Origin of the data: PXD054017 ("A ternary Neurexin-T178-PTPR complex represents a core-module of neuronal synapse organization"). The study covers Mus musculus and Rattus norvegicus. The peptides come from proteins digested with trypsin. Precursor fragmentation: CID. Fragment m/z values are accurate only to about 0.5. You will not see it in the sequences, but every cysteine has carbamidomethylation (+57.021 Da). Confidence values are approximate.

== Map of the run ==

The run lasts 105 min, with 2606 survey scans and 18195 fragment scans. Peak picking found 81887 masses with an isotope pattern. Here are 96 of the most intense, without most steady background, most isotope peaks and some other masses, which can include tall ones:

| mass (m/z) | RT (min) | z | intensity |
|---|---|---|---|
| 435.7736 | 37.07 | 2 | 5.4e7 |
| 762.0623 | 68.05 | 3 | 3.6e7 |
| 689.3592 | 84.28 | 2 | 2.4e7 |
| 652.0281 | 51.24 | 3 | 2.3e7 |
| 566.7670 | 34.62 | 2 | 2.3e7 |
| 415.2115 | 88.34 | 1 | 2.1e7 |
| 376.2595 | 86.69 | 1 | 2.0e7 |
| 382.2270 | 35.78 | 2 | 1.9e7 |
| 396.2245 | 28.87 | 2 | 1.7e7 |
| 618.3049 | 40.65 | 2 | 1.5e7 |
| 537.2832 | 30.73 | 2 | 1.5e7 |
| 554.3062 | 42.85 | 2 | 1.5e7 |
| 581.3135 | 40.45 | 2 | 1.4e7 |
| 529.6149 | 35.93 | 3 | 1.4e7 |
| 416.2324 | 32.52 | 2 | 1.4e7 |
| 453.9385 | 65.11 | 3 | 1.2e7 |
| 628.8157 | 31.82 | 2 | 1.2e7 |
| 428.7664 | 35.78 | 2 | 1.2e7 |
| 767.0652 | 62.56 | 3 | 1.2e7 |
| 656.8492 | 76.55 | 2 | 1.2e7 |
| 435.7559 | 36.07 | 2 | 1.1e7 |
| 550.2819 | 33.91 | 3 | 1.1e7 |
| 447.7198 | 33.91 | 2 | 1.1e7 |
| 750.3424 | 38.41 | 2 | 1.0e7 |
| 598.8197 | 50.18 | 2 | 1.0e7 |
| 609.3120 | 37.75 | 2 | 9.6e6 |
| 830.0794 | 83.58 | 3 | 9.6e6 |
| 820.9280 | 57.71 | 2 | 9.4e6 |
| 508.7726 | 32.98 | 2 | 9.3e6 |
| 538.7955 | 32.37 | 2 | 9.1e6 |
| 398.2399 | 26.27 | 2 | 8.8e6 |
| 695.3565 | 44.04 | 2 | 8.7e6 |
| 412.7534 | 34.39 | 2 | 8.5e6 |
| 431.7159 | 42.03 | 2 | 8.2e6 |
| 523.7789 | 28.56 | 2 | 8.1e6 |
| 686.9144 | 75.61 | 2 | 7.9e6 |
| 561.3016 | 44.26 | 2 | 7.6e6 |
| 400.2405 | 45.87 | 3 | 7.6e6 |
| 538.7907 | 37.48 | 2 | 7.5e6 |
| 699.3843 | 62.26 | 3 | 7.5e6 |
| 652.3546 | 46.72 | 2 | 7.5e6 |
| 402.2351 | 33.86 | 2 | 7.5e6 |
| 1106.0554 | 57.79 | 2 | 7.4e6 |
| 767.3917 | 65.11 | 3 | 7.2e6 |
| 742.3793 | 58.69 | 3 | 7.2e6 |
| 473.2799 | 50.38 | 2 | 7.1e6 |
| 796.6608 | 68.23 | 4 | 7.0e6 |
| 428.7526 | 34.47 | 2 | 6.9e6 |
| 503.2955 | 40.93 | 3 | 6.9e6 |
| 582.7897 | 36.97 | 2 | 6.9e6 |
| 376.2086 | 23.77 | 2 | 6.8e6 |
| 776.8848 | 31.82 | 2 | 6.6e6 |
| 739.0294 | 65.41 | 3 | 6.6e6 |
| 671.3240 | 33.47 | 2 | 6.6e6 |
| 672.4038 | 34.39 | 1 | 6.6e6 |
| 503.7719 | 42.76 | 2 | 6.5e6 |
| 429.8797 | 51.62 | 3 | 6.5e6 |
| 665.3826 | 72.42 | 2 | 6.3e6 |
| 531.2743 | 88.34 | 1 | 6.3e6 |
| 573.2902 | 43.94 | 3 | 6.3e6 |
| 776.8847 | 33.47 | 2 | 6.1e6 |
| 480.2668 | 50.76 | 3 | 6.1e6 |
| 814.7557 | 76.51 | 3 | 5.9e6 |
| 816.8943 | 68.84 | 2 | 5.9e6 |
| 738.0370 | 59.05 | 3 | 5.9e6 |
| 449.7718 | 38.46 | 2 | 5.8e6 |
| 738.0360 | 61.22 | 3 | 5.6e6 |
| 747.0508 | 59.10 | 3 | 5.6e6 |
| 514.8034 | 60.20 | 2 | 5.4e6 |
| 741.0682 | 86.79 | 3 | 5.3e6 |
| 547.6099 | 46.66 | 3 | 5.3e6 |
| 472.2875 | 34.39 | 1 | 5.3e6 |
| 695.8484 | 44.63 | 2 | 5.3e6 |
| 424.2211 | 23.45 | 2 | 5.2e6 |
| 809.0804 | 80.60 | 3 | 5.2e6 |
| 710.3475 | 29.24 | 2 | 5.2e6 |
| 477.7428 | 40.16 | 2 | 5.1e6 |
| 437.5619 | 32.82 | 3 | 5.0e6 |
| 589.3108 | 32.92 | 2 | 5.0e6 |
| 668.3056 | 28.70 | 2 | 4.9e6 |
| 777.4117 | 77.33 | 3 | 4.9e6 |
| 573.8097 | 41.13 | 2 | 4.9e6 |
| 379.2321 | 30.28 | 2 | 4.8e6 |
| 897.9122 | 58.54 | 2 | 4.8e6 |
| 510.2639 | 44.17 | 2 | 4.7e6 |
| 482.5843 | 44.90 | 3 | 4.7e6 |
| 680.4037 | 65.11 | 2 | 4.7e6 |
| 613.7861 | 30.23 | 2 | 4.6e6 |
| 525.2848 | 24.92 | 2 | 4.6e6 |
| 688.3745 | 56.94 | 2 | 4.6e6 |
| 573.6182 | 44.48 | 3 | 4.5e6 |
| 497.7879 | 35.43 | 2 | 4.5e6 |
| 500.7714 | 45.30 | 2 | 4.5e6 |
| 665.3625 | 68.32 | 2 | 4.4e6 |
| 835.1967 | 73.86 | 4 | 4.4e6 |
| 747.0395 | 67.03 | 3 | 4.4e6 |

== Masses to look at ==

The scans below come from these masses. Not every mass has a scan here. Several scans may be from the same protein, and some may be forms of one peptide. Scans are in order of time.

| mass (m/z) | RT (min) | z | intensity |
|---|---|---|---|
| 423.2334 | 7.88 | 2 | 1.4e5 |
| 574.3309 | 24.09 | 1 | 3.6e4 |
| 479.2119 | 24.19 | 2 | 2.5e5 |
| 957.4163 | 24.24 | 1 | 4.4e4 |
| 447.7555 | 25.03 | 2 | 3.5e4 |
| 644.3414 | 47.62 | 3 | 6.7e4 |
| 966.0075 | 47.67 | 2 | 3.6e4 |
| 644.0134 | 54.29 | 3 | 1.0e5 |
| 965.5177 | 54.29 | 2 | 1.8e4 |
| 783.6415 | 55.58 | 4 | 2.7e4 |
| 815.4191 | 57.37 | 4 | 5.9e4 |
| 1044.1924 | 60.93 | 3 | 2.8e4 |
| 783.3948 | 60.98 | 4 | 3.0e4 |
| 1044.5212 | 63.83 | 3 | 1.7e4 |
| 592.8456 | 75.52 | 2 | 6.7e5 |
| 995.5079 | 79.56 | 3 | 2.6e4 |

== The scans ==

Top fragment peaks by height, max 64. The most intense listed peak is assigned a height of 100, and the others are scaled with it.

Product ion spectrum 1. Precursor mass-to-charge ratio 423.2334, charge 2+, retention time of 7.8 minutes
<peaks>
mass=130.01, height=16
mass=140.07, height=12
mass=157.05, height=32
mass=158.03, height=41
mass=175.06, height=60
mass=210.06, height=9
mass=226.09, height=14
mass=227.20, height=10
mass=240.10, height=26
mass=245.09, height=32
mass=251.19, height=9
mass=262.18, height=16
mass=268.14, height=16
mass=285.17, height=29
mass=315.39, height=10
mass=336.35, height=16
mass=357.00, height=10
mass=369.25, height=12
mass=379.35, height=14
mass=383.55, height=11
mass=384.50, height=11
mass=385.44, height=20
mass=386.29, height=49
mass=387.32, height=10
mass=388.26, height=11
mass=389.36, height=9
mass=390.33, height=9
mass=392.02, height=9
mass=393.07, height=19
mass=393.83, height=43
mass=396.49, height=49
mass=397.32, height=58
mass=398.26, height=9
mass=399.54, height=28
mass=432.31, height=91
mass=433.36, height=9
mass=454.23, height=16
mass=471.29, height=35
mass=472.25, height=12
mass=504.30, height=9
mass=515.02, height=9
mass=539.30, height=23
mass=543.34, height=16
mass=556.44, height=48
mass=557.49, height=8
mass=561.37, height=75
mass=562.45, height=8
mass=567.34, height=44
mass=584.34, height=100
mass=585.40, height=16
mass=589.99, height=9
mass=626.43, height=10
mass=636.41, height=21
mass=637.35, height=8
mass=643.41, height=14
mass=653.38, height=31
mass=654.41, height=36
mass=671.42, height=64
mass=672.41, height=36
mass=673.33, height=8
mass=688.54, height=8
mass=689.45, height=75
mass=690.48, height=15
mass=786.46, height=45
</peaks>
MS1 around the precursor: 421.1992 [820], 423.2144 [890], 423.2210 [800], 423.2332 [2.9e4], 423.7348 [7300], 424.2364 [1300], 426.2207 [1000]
Interpreted peaks: y1 = 175.06 | y2 = 262.18 | y4 = 432.31 | y5 = 561.37 | y6 = 689.45 | b2 = 285.17 | b4 = 471.29 | b5 = 584.34 | b6 = 671.42 | y5-H2O = 543.34 | b2-NH3 = 268.14 | b4-NH3 = 454.23 | b6-H2O = 653.38 | a3 = 386.29 | a6 = 643.41 | y4 isotope = 433.36 | b4 isotope = 472.25 | y5 isotope = 562.45 | b5 isotope = 585.40 | b6 isotope = 672.41 | y6 isotope = 690.48
Rank 1: RQEGISR [99%]

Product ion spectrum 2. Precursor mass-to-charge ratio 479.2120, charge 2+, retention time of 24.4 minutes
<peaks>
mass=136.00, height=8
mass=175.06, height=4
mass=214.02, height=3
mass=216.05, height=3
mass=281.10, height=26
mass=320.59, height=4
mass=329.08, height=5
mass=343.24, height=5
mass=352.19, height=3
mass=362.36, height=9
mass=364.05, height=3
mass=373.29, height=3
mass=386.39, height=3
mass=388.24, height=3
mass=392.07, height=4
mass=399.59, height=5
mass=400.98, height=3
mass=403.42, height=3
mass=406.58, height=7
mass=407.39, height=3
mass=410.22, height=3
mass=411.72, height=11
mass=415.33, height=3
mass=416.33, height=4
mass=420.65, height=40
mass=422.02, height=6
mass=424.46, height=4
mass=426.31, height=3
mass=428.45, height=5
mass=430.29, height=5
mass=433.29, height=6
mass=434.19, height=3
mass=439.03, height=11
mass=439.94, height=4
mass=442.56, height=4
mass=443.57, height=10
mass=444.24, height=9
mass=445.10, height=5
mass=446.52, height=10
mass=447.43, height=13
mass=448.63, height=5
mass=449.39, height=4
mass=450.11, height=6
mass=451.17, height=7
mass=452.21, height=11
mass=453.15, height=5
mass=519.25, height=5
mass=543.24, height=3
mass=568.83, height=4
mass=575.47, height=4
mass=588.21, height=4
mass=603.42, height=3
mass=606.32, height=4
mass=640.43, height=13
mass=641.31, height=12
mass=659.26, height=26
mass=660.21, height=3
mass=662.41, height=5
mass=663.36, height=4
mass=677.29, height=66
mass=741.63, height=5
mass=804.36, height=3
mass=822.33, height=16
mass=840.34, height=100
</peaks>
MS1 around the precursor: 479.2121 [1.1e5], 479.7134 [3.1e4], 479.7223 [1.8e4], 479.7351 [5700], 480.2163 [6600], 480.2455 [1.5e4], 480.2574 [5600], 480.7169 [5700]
Interpreted peaks: y2 = 281.10 | y3 = 352.19 | y4 = 439.03 | y6 = 641.31 | b5 = 519.25 | b6 = 606.32 | b7 = 677.29 | b8 = 840.34 | b6-H2O = 588.21 | b7-H2O = 659.26 | b8-H2O = 822.33 | immonium Y = 136.00 | y4 isotope = 439.94
Rank 1: TQSSDSAYV [99%]

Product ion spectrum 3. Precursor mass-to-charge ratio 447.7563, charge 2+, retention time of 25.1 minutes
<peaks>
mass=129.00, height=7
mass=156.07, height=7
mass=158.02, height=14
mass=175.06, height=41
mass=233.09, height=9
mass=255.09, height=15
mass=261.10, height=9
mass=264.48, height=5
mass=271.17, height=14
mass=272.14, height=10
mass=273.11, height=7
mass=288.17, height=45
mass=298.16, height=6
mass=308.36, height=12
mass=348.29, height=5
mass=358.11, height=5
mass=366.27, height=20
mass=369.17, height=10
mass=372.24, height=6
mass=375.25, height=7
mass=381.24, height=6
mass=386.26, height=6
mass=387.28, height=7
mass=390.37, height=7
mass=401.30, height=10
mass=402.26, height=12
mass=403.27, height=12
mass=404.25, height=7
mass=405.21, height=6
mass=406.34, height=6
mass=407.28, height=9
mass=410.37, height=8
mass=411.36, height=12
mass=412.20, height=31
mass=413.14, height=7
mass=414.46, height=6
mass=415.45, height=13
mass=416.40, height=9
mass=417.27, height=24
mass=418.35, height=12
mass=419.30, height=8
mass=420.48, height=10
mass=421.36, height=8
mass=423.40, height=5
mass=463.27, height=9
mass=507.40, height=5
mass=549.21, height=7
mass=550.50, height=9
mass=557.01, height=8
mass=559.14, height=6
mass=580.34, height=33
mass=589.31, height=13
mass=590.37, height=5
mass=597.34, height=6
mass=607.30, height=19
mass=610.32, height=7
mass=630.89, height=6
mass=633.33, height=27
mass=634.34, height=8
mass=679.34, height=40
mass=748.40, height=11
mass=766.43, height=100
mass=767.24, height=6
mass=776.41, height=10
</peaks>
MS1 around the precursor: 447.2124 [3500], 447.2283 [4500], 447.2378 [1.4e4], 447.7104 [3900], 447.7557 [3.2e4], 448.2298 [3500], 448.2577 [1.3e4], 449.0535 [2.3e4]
Interpreted peaks: y1 = 175.06 | y2 = 288.17 | y3 = 417.27 | y4 = 580.34 | y5 = 679.34 | y6 = 766.43 | b5 = 607.30 | y2-NH3 = 271.17 | y6-H2O = 748.40 | b3-NH3 = 298.16 | b5-H2O = 589.31 | y6 isotope = 767.24
Rank 1: KSVYEIR [99%]

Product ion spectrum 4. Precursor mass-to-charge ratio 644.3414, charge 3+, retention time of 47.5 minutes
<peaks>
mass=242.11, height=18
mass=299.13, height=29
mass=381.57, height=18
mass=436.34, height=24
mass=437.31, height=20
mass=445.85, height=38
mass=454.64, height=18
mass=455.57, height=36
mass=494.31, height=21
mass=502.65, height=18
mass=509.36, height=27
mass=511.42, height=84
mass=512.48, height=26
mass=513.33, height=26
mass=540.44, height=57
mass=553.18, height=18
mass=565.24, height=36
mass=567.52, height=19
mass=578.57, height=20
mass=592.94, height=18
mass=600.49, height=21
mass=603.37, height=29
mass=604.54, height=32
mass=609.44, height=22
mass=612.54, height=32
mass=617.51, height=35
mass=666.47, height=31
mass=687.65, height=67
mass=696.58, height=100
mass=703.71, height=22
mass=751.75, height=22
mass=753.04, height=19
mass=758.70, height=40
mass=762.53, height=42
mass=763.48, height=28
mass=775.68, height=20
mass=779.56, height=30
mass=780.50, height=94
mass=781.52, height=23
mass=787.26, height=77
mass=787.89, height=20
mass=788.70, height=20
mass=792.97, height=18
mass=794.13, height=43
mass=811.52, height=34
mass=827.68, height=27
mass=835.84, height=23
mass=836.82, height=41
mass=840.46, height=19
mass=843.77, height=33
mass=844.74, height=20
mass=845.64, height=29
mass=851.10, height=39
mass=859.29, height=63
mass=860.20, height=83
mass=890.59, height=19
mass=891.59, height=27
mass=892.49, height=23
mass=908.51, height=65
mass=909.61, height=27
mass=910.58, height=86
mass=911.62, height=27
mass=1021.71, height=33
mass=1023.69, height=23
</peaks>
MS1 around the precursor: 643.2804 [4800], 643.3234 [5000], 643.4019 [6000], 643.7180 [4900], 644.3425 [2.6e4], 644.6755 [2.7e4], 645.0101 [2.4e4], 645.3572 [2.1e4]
Interpreted peaks: y4 = 436.34 | y5 = 565.24 | y6 = 666.47 | y7 = 780.50 | y8 = 908.51 | y9 = 1021.71 | y9++ = 511.42 | y13++ = 696.58 | y14++ = 753.04 | y16++ = 845.64 | b2 = 242.11 | b5 = 540.44 | b8 = 811.52 | b9 = 910.58 | b10 = 1023.69 | b11-H2O++ = 567.52 | y7 isotope = 781.52 | b9 isotope = 911.62
Rank 1: LQNAIVN(+0.98)GVLQNTETTSK [95%]

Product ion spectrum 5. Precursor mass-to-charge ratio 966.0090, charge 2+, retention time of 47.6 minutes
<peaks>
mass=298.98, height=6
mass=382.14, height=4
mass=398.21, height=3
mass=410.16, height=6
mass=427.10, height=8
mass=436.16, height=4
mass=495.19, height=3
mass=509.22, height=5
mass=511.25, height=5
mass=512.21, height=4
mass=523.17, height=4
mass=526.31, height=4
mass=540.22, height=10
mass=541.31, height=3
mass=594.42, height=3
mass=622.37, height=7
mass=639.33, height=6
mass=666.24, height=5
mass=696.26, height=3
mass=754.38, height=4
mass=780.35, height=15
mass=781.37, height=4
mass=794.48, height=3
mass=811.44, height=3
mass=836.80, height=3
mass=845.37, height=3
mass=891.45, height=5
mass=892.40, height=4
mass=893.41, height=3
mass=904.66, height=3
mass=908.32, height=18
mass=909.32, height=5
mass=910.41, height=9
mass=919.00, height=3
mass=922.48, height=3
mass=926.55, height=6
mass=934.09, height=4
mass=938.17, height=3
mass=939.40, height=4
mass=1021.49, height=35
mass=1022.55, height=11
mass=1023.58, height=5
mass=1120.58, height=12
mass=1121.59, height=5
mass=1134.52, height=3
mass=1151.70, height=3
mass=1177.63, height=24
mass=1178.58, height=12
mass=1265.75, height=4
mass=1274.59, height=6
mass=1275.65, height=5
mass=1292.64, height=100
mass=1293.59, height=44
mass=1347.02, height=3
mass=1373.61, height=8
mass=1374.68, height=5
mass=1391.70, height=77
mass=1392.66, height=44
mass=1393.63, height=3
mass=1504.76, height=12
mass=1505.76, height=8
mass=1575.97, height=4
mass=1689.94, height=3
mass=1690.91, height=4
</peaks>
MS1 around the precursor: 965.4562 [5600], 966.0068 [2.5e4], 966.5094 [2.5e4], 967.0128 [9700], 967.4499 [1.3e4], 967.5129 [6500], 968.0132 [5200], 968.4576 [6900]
The same neutral mass as scan 4, in a different charge state and at about the same time. Recurring here: scan 4's y4, y6, y7, y8, y9, y9++, y13++ and y16++.
Interpreted peaks: y4 = 436.16 | y6 = 666.24 | y7 = 780.35 | y8 = 908.32 | y9 = 1021.49 | y9++ = 511.25 | y10 = 1120.58 | y11 = 1177.63 | y12 = 1292.64 | y13 = 1391.70 | y13++ = 696.26 | y14 = 1504.76 | y16 = 1689.94 | y16++ = 845.37 | b4 = 427.10 | b5 = 540.22 | b6 = 639.33 | b7 = 754.38 | b8 = 811.44 | b9 = 910.41 | b10 = 1023.58 | b11 = 1151.70 | b12 = 1265.75 | y8-NH3 = 891.45 | y12-H2O = 1274.59 | y13-H2O = 1373.61 | b4-NH3 = 410.16 | b5-NH3 = 523.17 | b6-NH3 = 622.37 | b8-NH3 = 794.48 | b11-NH3 = 1134.52 | b5 isotope = 541.31 | y7 isotope = 781.37 | y8 isotope = 909.32 | y9 isotope = 1022.55 | y10 isotope = 1121.59 | y11 isotope = 1178.58 | y12 isotope = 1293.59 | y13 isotope = 1392.66 | y14 isotope = 1505.76 | y16 isotope = 1690.91
Rank 1: LQNAIVN(+0.98)GVLQNTETTSK [99%]

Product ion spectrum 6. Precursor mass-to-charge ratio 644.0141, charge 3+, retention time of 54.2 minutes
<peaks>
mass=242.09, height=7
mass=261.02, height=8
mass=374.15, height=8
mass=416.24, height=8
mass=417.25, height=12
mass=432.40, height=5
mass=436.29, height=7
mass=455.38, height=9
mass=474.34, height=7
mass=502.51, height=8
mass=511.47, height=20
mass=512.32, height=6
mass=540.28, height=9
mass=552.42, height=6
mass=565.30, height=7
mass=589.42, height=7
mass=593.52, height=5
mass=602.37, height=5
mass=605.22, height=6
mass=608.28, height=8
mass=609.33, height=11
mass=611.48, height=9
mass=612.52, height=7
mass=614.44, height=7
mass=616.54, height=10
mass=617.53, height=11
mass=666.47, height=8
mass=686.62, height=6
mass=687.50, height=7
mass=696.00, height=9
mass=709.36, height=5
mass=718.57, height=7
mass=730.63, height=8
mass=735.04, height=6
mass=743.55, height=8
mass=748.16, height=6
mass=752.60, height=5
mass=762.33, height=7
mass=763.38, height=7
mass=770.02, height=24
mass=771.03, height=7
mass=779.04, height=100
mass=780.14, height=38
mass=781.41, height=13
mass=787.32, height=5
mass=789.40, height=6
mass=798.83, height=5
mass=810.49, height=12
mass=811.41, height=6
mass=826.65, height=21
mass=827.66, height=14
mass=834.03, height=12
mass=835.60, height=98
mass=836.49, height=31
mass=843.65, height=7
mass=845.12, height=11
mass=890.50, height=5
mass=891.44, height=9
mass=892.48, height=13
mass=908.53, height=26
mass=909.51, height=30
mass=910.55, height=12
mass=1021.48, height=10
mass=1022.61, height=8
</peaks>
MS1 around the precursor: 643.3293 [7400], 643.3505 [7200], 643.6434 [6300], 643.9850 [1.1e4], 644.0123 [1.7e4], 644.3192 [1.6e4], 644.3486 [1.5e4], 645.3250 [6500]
Compared with scan 4, this peptide measures about 0.98 Da lighter. The peaks in common include that scan's b2, b5, y4, y5, y8, y9, y9++ and y14++.
Interpreted peaks: y4 = 436.29 | y5 = 565.30 | y8 = 908.53 | y9 = 1021.48 | y9++ = 511.47 | y11++ = 589.42 | y13++ = 696.00 | y14++ = 752.60 | y16++ = 845.12 | b2 = 242.09 | b5 = 540.28 | b8 = 810.49 | b9 = 909.51 | b9++ = 455.38 | y7-H2O = 762.33 | y7-NH3 = 763.38 | y8-H2O = 890.50 | y14-H2O++ = 743.55 | y15-H2O++ = 779.04 | b15-H2O++ = 789.40 | b9-H2O or y8-NH3 = 891.44 | b17++ or b9-NH3 = 892.48 | b8 isotope = 811.41 | b9 isotope = 910.55
Rank 1: LQNAIVNGVLQNTETTSK [99%]

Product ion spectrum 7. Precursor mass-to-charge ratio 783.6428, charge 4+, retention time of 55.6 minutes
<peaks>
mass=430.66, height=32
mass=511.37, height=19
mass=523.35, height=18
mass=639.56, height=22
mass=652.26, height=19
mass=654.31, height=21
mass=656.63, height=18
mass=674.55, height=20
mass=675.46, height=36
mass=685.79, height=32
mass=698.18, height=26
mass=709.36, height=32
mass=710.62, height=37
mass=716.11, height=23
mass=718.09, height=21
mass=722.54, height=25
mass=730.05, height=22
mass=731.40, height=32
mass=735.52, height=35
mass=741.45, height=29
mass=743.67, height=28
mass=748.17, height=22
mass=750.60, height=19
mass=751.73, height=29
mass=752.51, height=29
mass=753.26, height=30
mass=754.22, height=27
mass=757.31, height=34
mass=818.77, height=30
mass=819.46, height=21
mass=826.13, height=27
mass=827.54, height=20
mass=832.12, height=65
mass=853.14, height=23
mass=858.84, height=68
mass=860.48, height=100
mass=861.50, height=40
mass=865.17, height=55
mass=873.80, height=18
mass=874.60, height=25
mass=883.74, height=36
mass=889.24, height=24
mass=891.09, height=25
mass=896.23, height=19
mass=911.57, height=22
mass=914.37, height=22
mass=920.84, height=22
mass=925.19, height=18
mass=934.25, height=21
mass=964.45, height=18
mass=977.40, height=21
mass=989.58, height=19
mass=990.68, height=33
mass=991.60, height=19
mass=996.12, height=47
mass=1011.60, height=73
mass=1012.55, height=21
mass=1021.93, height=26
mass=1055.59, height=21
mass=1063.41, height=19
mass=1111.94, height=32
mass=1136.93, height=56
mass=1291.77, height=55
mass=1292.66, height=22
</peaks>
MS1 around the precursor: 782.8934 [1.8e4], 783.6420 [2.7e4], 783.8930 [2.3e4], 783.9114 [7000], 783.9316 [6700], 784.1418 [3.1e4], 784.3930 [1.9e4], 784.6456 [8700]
Interpreted peaks: y7 = 860.48 | y7++ = 430.66 | y8 = 989.58 | y11++ = 674.55 | y12++ = 718.09 | y14++ = 818.77 | y15++ = 883.74 | y16++ = 934.25 | y18++ = 1055.59 | y19++ = 1111.94 | y22+++ = 832.12 | y23+++ = 865.17 | y26+++ = 964.45 | b6 = 639.56 | b7 = 753.26 | b19++ = 1021.93 | b21++ = 1136.93 | b5-NH3 = 523.35 | y7 isotope = 861.50
Rank 1: LQNAIVNGVLQN(+0.98)TETTSKETEPDCLEVK [60%] / LQNAIVNGVLQ(+0.98)NTETTSKETEPDCLEVK [15%] / LQNAIVN(+0.98)GVLQNTETTSKETEPDCLEVK [15%]
The peaks do not settle the modification site.

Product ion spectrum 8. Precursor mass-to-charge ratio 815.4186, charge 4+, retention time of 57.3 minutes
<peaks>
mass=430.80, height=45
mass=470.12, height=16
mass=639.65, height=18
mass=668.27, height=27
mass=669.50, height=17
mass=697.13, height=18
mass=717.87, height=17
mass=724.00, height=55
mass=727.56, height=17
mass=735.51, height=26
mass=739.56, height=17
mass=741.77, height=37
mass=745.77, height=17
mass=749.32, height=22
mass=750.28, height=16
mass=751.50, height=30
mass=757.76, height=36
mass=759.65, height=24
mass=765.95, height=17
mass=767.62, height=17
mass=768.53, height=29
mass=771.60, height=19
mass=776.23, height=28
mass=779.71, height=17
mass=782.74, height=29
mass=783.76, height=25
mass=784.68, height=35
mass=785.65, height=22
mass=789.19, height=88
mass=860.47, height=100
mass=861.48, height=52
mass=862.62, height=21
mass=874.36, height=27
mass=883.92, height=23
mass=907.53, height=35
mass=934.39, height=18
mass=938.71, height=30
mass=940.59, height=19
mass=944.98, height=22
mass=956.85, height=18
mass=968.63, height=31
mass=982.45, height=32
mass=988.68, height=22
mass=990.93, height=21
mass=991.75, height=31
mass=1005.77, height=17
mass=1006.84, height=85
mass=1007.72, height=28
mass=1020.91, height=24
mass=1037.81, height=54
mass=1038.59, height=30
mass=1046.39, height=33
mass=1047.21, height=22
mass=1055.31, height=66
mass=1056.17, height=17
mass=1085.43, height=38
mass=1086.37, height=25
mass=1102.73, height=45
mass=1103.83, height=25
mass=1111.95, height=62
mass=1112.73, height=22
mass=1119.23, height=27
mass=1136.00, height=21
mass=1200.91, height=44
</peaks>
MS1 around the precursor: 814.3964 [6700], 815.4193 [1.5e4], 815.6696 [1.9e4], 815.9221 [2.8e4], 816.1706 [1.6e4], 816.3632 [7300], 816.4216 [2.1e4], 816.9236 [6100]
Interpreted peaks: y7 = 860.47 | y7++ = 430.80 | y16++ = 934.39 | y18++ = 1055.31 | y19++ = 1111.95 | y19+++ = 741.77 | y27+++ = 1006.84 | b7 = 767.62 | b9 = 938.71 | b9++ = 470.12 | b10 = 1037.81 | b13++ = 697.13 | b18++ = 956.85 | b19++ = 1020.91 | b20++ = 1085.43 | b20+++ = 724.00 | b21++ = 1136.00 | b21+++ = 757.76 | y7 isotope = 861.48
Rank 1: KLQNAIVNGVLQNTETTSKETEPDCLEVK [99%]

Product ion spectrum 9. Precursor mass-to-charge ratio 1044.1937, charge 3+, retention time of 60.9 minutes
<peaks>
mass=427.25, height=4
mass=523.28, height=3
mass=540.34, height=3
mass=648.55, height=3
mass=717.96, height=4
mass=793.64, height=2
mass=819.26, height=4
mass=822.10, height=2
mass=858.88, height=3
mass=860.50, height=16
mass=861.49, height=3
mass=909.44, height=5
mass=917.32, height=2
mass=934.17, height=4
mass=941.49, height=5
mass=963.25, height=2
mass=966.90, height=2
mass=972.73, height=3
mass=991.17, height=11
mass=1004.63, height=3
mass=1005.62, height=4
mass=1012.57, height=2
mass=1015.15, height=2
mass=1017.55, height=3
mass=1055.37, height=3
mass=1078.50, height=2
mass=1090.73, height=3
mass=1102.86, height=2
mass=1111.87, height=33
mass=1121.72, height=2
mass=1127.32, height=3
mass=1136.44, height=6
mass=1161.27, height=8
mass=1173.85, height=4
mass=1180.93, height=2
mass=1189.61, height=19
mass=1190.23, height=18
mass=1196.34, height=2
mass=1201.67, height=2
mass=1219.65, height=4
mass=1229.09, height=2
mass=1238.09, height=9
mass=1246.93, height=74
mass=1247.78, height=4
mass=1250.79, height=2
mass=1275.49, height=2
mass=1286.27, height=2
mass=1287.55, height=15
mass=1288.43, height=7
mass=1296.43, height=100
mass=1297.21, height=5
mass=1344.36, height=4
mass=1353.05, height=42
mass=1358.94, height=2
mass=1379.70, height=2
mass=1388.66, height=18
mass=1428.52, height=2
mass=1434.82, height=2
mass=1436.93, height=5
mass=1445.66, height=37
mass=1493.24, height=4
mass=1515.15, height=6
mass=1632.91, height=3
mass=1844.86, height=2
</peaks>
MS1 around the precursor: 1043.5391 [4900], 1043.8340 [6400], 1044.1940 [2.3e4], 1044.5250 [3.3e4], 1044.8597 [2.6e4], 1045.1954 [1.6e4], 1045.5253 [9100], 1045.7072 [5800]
Compared with scan 8, this peptide measures about 128.09 Da lighter. Shared peaks include that scan's y7, y16++, y18++ and y19++. Moved by the same mass: scan 8's b10 to 909.44 (b9 here).
Interpreted peaks: y5 = 648.55 | y7 = 860.50 | y9 = 1090.73 | y10 = 1219.65 | y12++ = 717.96 | y14++ = 819.26 | y16++ = 934.17 | y17++ = 991.17 | y18++ = 1055.37 | y19++ = 1111.87 | y20++ = 1161.27 | y21++ = 1189.61 | y22++ = 1246.93 | y23++ = 1296.43 | y24++ = 1353.05 | y25++ = 1388.66 | y26++ = 1445.66 | b4 = 427.25 | b5 = 540.34 | b9 = 909.44 | y10-H2O = 1201.67 | b5-NH3 = 523.28 | b10-H2O = 1004.63 | b10-NH3 = 1005.62 | y22-NH3++ or y22-H2O++ = 1238.09 | y23-H2O++ or y23-NH3++ = 1287.55 | y7 isotope = 861.49
Rank 1: LQNAIVNGVLQNTETTSKETEPDCLEVK [99%]

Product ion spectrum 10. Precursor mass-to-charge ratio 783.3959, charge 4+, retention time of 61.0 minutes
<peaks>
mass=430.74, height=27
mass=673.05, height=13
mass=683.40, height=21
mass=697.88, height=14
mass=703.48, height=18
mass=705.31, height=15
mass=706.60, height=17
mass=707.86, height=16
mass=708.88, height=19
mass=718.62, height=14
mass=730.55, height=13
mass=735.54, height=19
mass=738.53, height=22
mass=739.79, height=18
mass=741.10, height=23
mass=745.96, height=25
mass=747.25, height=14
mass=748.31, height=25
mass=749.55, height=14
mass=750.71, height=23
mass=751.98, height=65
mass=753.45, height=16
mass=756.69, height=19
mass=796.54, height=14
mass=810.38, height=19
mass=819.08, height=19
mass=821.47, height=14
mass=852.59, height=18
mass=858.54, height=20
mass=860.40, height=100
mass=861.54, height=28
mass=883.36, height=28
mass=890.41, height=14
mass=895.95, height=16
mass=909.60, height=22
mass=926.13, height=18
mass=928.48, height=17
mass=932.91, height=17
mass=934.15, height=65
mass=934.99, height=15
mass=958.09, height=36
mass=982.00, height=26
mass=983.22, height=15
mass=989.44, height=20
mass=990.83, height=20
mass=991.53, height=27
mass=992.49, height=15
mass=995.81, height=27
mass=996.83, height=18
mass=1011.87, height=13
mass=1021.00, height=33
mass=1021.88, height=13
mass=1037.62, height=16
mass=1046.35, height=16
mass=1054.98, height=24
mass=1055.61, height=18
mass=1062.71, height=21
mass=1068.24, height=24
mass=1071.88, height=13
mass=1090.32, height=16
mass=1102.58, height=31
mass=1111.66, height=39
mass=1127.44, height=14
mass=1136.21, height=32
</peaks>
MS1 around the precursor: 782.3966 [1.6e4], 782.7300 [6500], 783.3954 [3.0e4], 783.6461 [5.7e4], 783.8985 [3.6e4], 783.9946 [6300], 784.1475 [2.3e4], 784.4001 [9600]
The same neutral mass as scan 9, in a different charge state and at about the same time. Shared peaks include scan 9's b9, y7, y9, y14++, y16++, y18++ and y19++.
Interpreted peaks: y7 = 860.40 | y8 = 989.44 | y9 = 1090.32 | y14++ = 819.08 | y16++ = 934.15 | y18++ = 1054.98 | y19++ = 1111.66 | b7 = 753.45 | b8 = 810.38 | b9 = 909.60 | b19++ = 1021.00 | b20++ = 1071.88 | b21++ = 1136.21 | y19-H2O++ = 1102.58 | y15++ or b17-H2O++ = 883.36 | y7 isotope = 861.54
Rank 1: LQNAIVNGVLQNTETTSKETEPDCLEVK [90%]

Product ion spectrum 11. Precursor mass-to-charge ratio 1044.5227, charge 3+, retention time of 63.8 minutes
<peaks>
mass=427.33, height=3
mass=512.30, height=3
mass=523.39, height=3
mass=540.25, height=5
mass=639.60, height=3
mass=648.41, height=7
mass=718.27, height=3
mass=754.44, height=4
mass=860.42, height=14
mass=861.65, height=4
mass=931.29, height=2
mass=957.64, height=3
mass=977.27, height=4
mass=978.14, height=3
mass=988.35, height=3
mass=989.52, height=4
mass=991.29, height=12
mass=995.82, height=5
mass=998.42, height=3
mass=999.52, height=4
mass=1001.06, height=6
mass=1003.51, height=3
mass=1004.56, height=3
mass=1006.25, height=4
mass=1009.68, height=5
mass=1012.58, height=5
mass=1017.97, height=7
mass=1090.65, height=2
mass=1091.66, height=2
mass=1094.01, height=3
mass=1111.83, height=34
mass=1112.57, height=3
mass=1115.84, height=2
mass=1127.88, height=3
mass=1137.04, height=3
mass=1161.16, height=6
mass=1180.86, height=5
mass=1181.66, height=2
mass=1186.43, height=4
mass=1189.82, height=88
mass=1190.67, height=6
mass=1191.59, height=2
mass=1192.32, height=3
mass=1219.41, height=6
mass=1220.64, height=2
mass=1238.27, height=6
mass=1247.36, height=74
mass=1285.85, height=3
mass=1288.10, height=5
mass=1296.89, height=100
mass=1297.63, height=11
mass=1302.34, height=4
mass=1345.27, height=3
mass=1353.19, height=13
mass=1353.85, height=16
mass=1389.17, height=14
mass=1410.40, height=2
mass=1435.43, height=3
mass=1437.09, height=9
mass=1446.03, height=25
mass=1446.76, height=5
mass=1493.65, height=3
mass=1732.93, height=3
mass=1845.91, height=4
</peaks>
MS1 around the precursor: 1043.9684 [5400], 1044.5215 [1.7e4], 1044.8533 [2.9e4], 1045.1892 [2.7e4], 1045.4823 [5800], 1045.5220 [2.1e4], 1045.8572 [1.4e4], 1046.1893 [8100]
Compared with scan 9, this peptide measures about 0.99 Da heavier. Shared peaks include scan 9's y17++, y19++, y20++, y21++, y22++, y23++, y24++ and y26++.
Interpreted peaks: y5 = 648.41 | y7 = 860.42 | y8 = 989.52 | y9 = 1090.65 | y10 = 1219.41 | y17++ = 991.29 | y19++ = 1111.83 | y20++ = 1161.16 | y21++ = 1189.82 | y22++ = 1247.36 | y23++ = 1296.89 | y24++ = 1353.19 | y25++ = 1389.17 | y26++ = 1446.03 | b4 = 427.33 | b5 = 540.25 | b7 = 754.44 | y26-H2O++ or y26-NH3++ = 1437.09
Rank 1: LQNAIVN(+0.98)GVLQNTETTSKETEPDCLEVK [90%]

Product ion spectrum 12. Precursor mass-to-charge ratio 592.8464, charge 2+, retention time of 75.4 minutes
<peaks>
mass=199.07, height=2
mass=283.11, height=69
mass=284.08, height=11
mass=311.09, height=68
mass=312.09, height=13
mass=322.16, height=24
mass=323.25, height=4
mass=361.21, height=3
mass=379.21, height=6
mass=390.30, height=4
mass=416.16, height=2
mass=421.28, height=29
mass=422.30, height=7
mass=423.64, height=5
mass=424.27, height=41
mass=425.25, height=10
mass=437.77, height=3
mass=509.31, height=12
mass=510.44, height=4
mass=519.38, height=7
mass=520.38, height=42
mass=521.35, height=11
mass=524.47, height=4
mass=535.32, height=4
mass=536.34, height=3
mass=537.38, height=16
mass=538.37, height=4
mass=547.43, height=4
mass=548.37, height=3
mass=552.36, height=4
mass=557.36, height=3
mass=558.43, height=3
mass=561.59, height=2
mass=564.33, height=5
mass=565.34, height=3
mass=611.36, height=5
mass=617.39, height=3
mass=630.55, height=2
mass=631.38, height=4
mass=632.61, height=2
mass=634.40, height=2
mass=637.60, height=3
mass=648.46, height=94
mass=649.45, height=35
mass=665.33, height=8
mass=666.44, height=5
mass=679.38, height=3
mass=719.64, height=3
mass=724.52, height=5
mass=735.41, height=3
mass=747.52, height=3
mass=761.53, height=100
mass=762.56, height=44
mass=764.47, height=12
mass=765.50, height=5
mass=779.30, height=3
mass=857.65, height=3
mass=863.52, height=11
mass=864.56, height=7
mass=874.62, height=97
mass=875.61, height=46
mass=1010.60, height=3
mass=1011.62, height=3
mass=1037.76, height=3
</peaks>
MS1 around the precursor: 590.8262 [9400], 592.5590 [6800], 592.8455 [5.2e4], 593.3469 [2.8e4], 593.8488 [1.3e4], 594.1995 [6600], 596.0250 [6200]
Interpreted peaks: y2 = 322.16 | y3 = 421.28 | y4 = 520.38 | y5 = 648.46 | y6 = 761.53 | y7 = 874.62 | y8 = 1037.76 | b2 = 311.09 | b3 = 424.27 | b4 = 537.38 | b5 = 665.33 | b6 = 764.47 | b7 = 863.52 | b8 = 1010.60 | y5-NH3 = 631.38 | y7-NH3 = 857.65 | b6-NH3 = 747.52 | a2 = 283.11 | a4 = 509.31 | y3 isotope = 422.30 | b3 isotope = 425.25 | y4 isotope = 521.35 | b4 isotope = 538.37 | y5 isotope = 649.45 | y6 isotope = 762.56 | b6 isotope = 765.50 | b7 isotope = 864.56 | y7 isotope = 875.61
Rank 1: FYIIQVVFR [99%]

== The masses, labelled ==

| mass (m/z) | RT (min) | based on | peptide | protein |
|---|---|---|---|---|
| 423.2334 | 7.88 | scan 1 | RQEGISR | Gjd2 |
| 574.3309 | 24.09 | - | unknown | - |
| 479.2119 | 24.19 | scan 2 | TQSSDSAYV | Gjd2 |
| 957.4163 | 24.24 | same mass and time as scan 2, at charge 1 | TQSSDSAYV | Gjd2 |
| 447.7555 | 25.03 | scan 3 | KSVYEIR | Gjd2 |
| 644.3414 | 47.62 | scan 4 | LQNAIVN(+0.98)GVLQNTETTSK | Gjd2 |
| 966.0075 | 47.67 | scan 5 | LQNAIVN(+0.98)GVLQNTETTSK | Gjd2 |
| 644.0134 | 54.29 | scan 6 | LQNAIVNGVLQNTETTSK | Gjd2 |
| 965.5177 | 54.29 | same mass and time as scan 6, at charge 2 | LQNAIVNGVLQNTETTSK | Gjd2 |
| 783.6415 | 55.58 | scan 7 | LQNAIVNGVLQN(+0.98)TETTSKETEPDCLEVK (site uncertain) | Gjd2 |
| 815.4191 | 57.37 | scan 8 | KLQNAIVNGVLQNTETTSKETEPDCLEVK | Gjd2 |
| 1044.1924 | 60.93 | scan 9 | LQNAIVNGVLQNTETTSKETEPDCLEVK | Gjd2 |
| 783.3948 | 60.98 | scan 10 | LQNAIVNGVLQNTETTSKETEPDCLEVK | Gjd2 |
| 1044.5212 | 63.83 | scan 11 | LQNAIVN(+0.98)GVLQNTETTSKETEPDCLEVK | Gjd2 |
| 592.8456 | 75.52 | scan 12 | FYIIQVVFR | Gjd2 |
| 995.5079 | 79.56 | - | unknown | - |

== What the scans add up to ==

- Scans 1, 2, 3, 4, 5, 6, 7, 8, 9, 10, 11 and 12: 7 peptides of Gap junction delta-2 protein (Gjd2, O54851). These scans cover residues 144-172, 191-206, 292-298 and 313-321 of its 321 residues.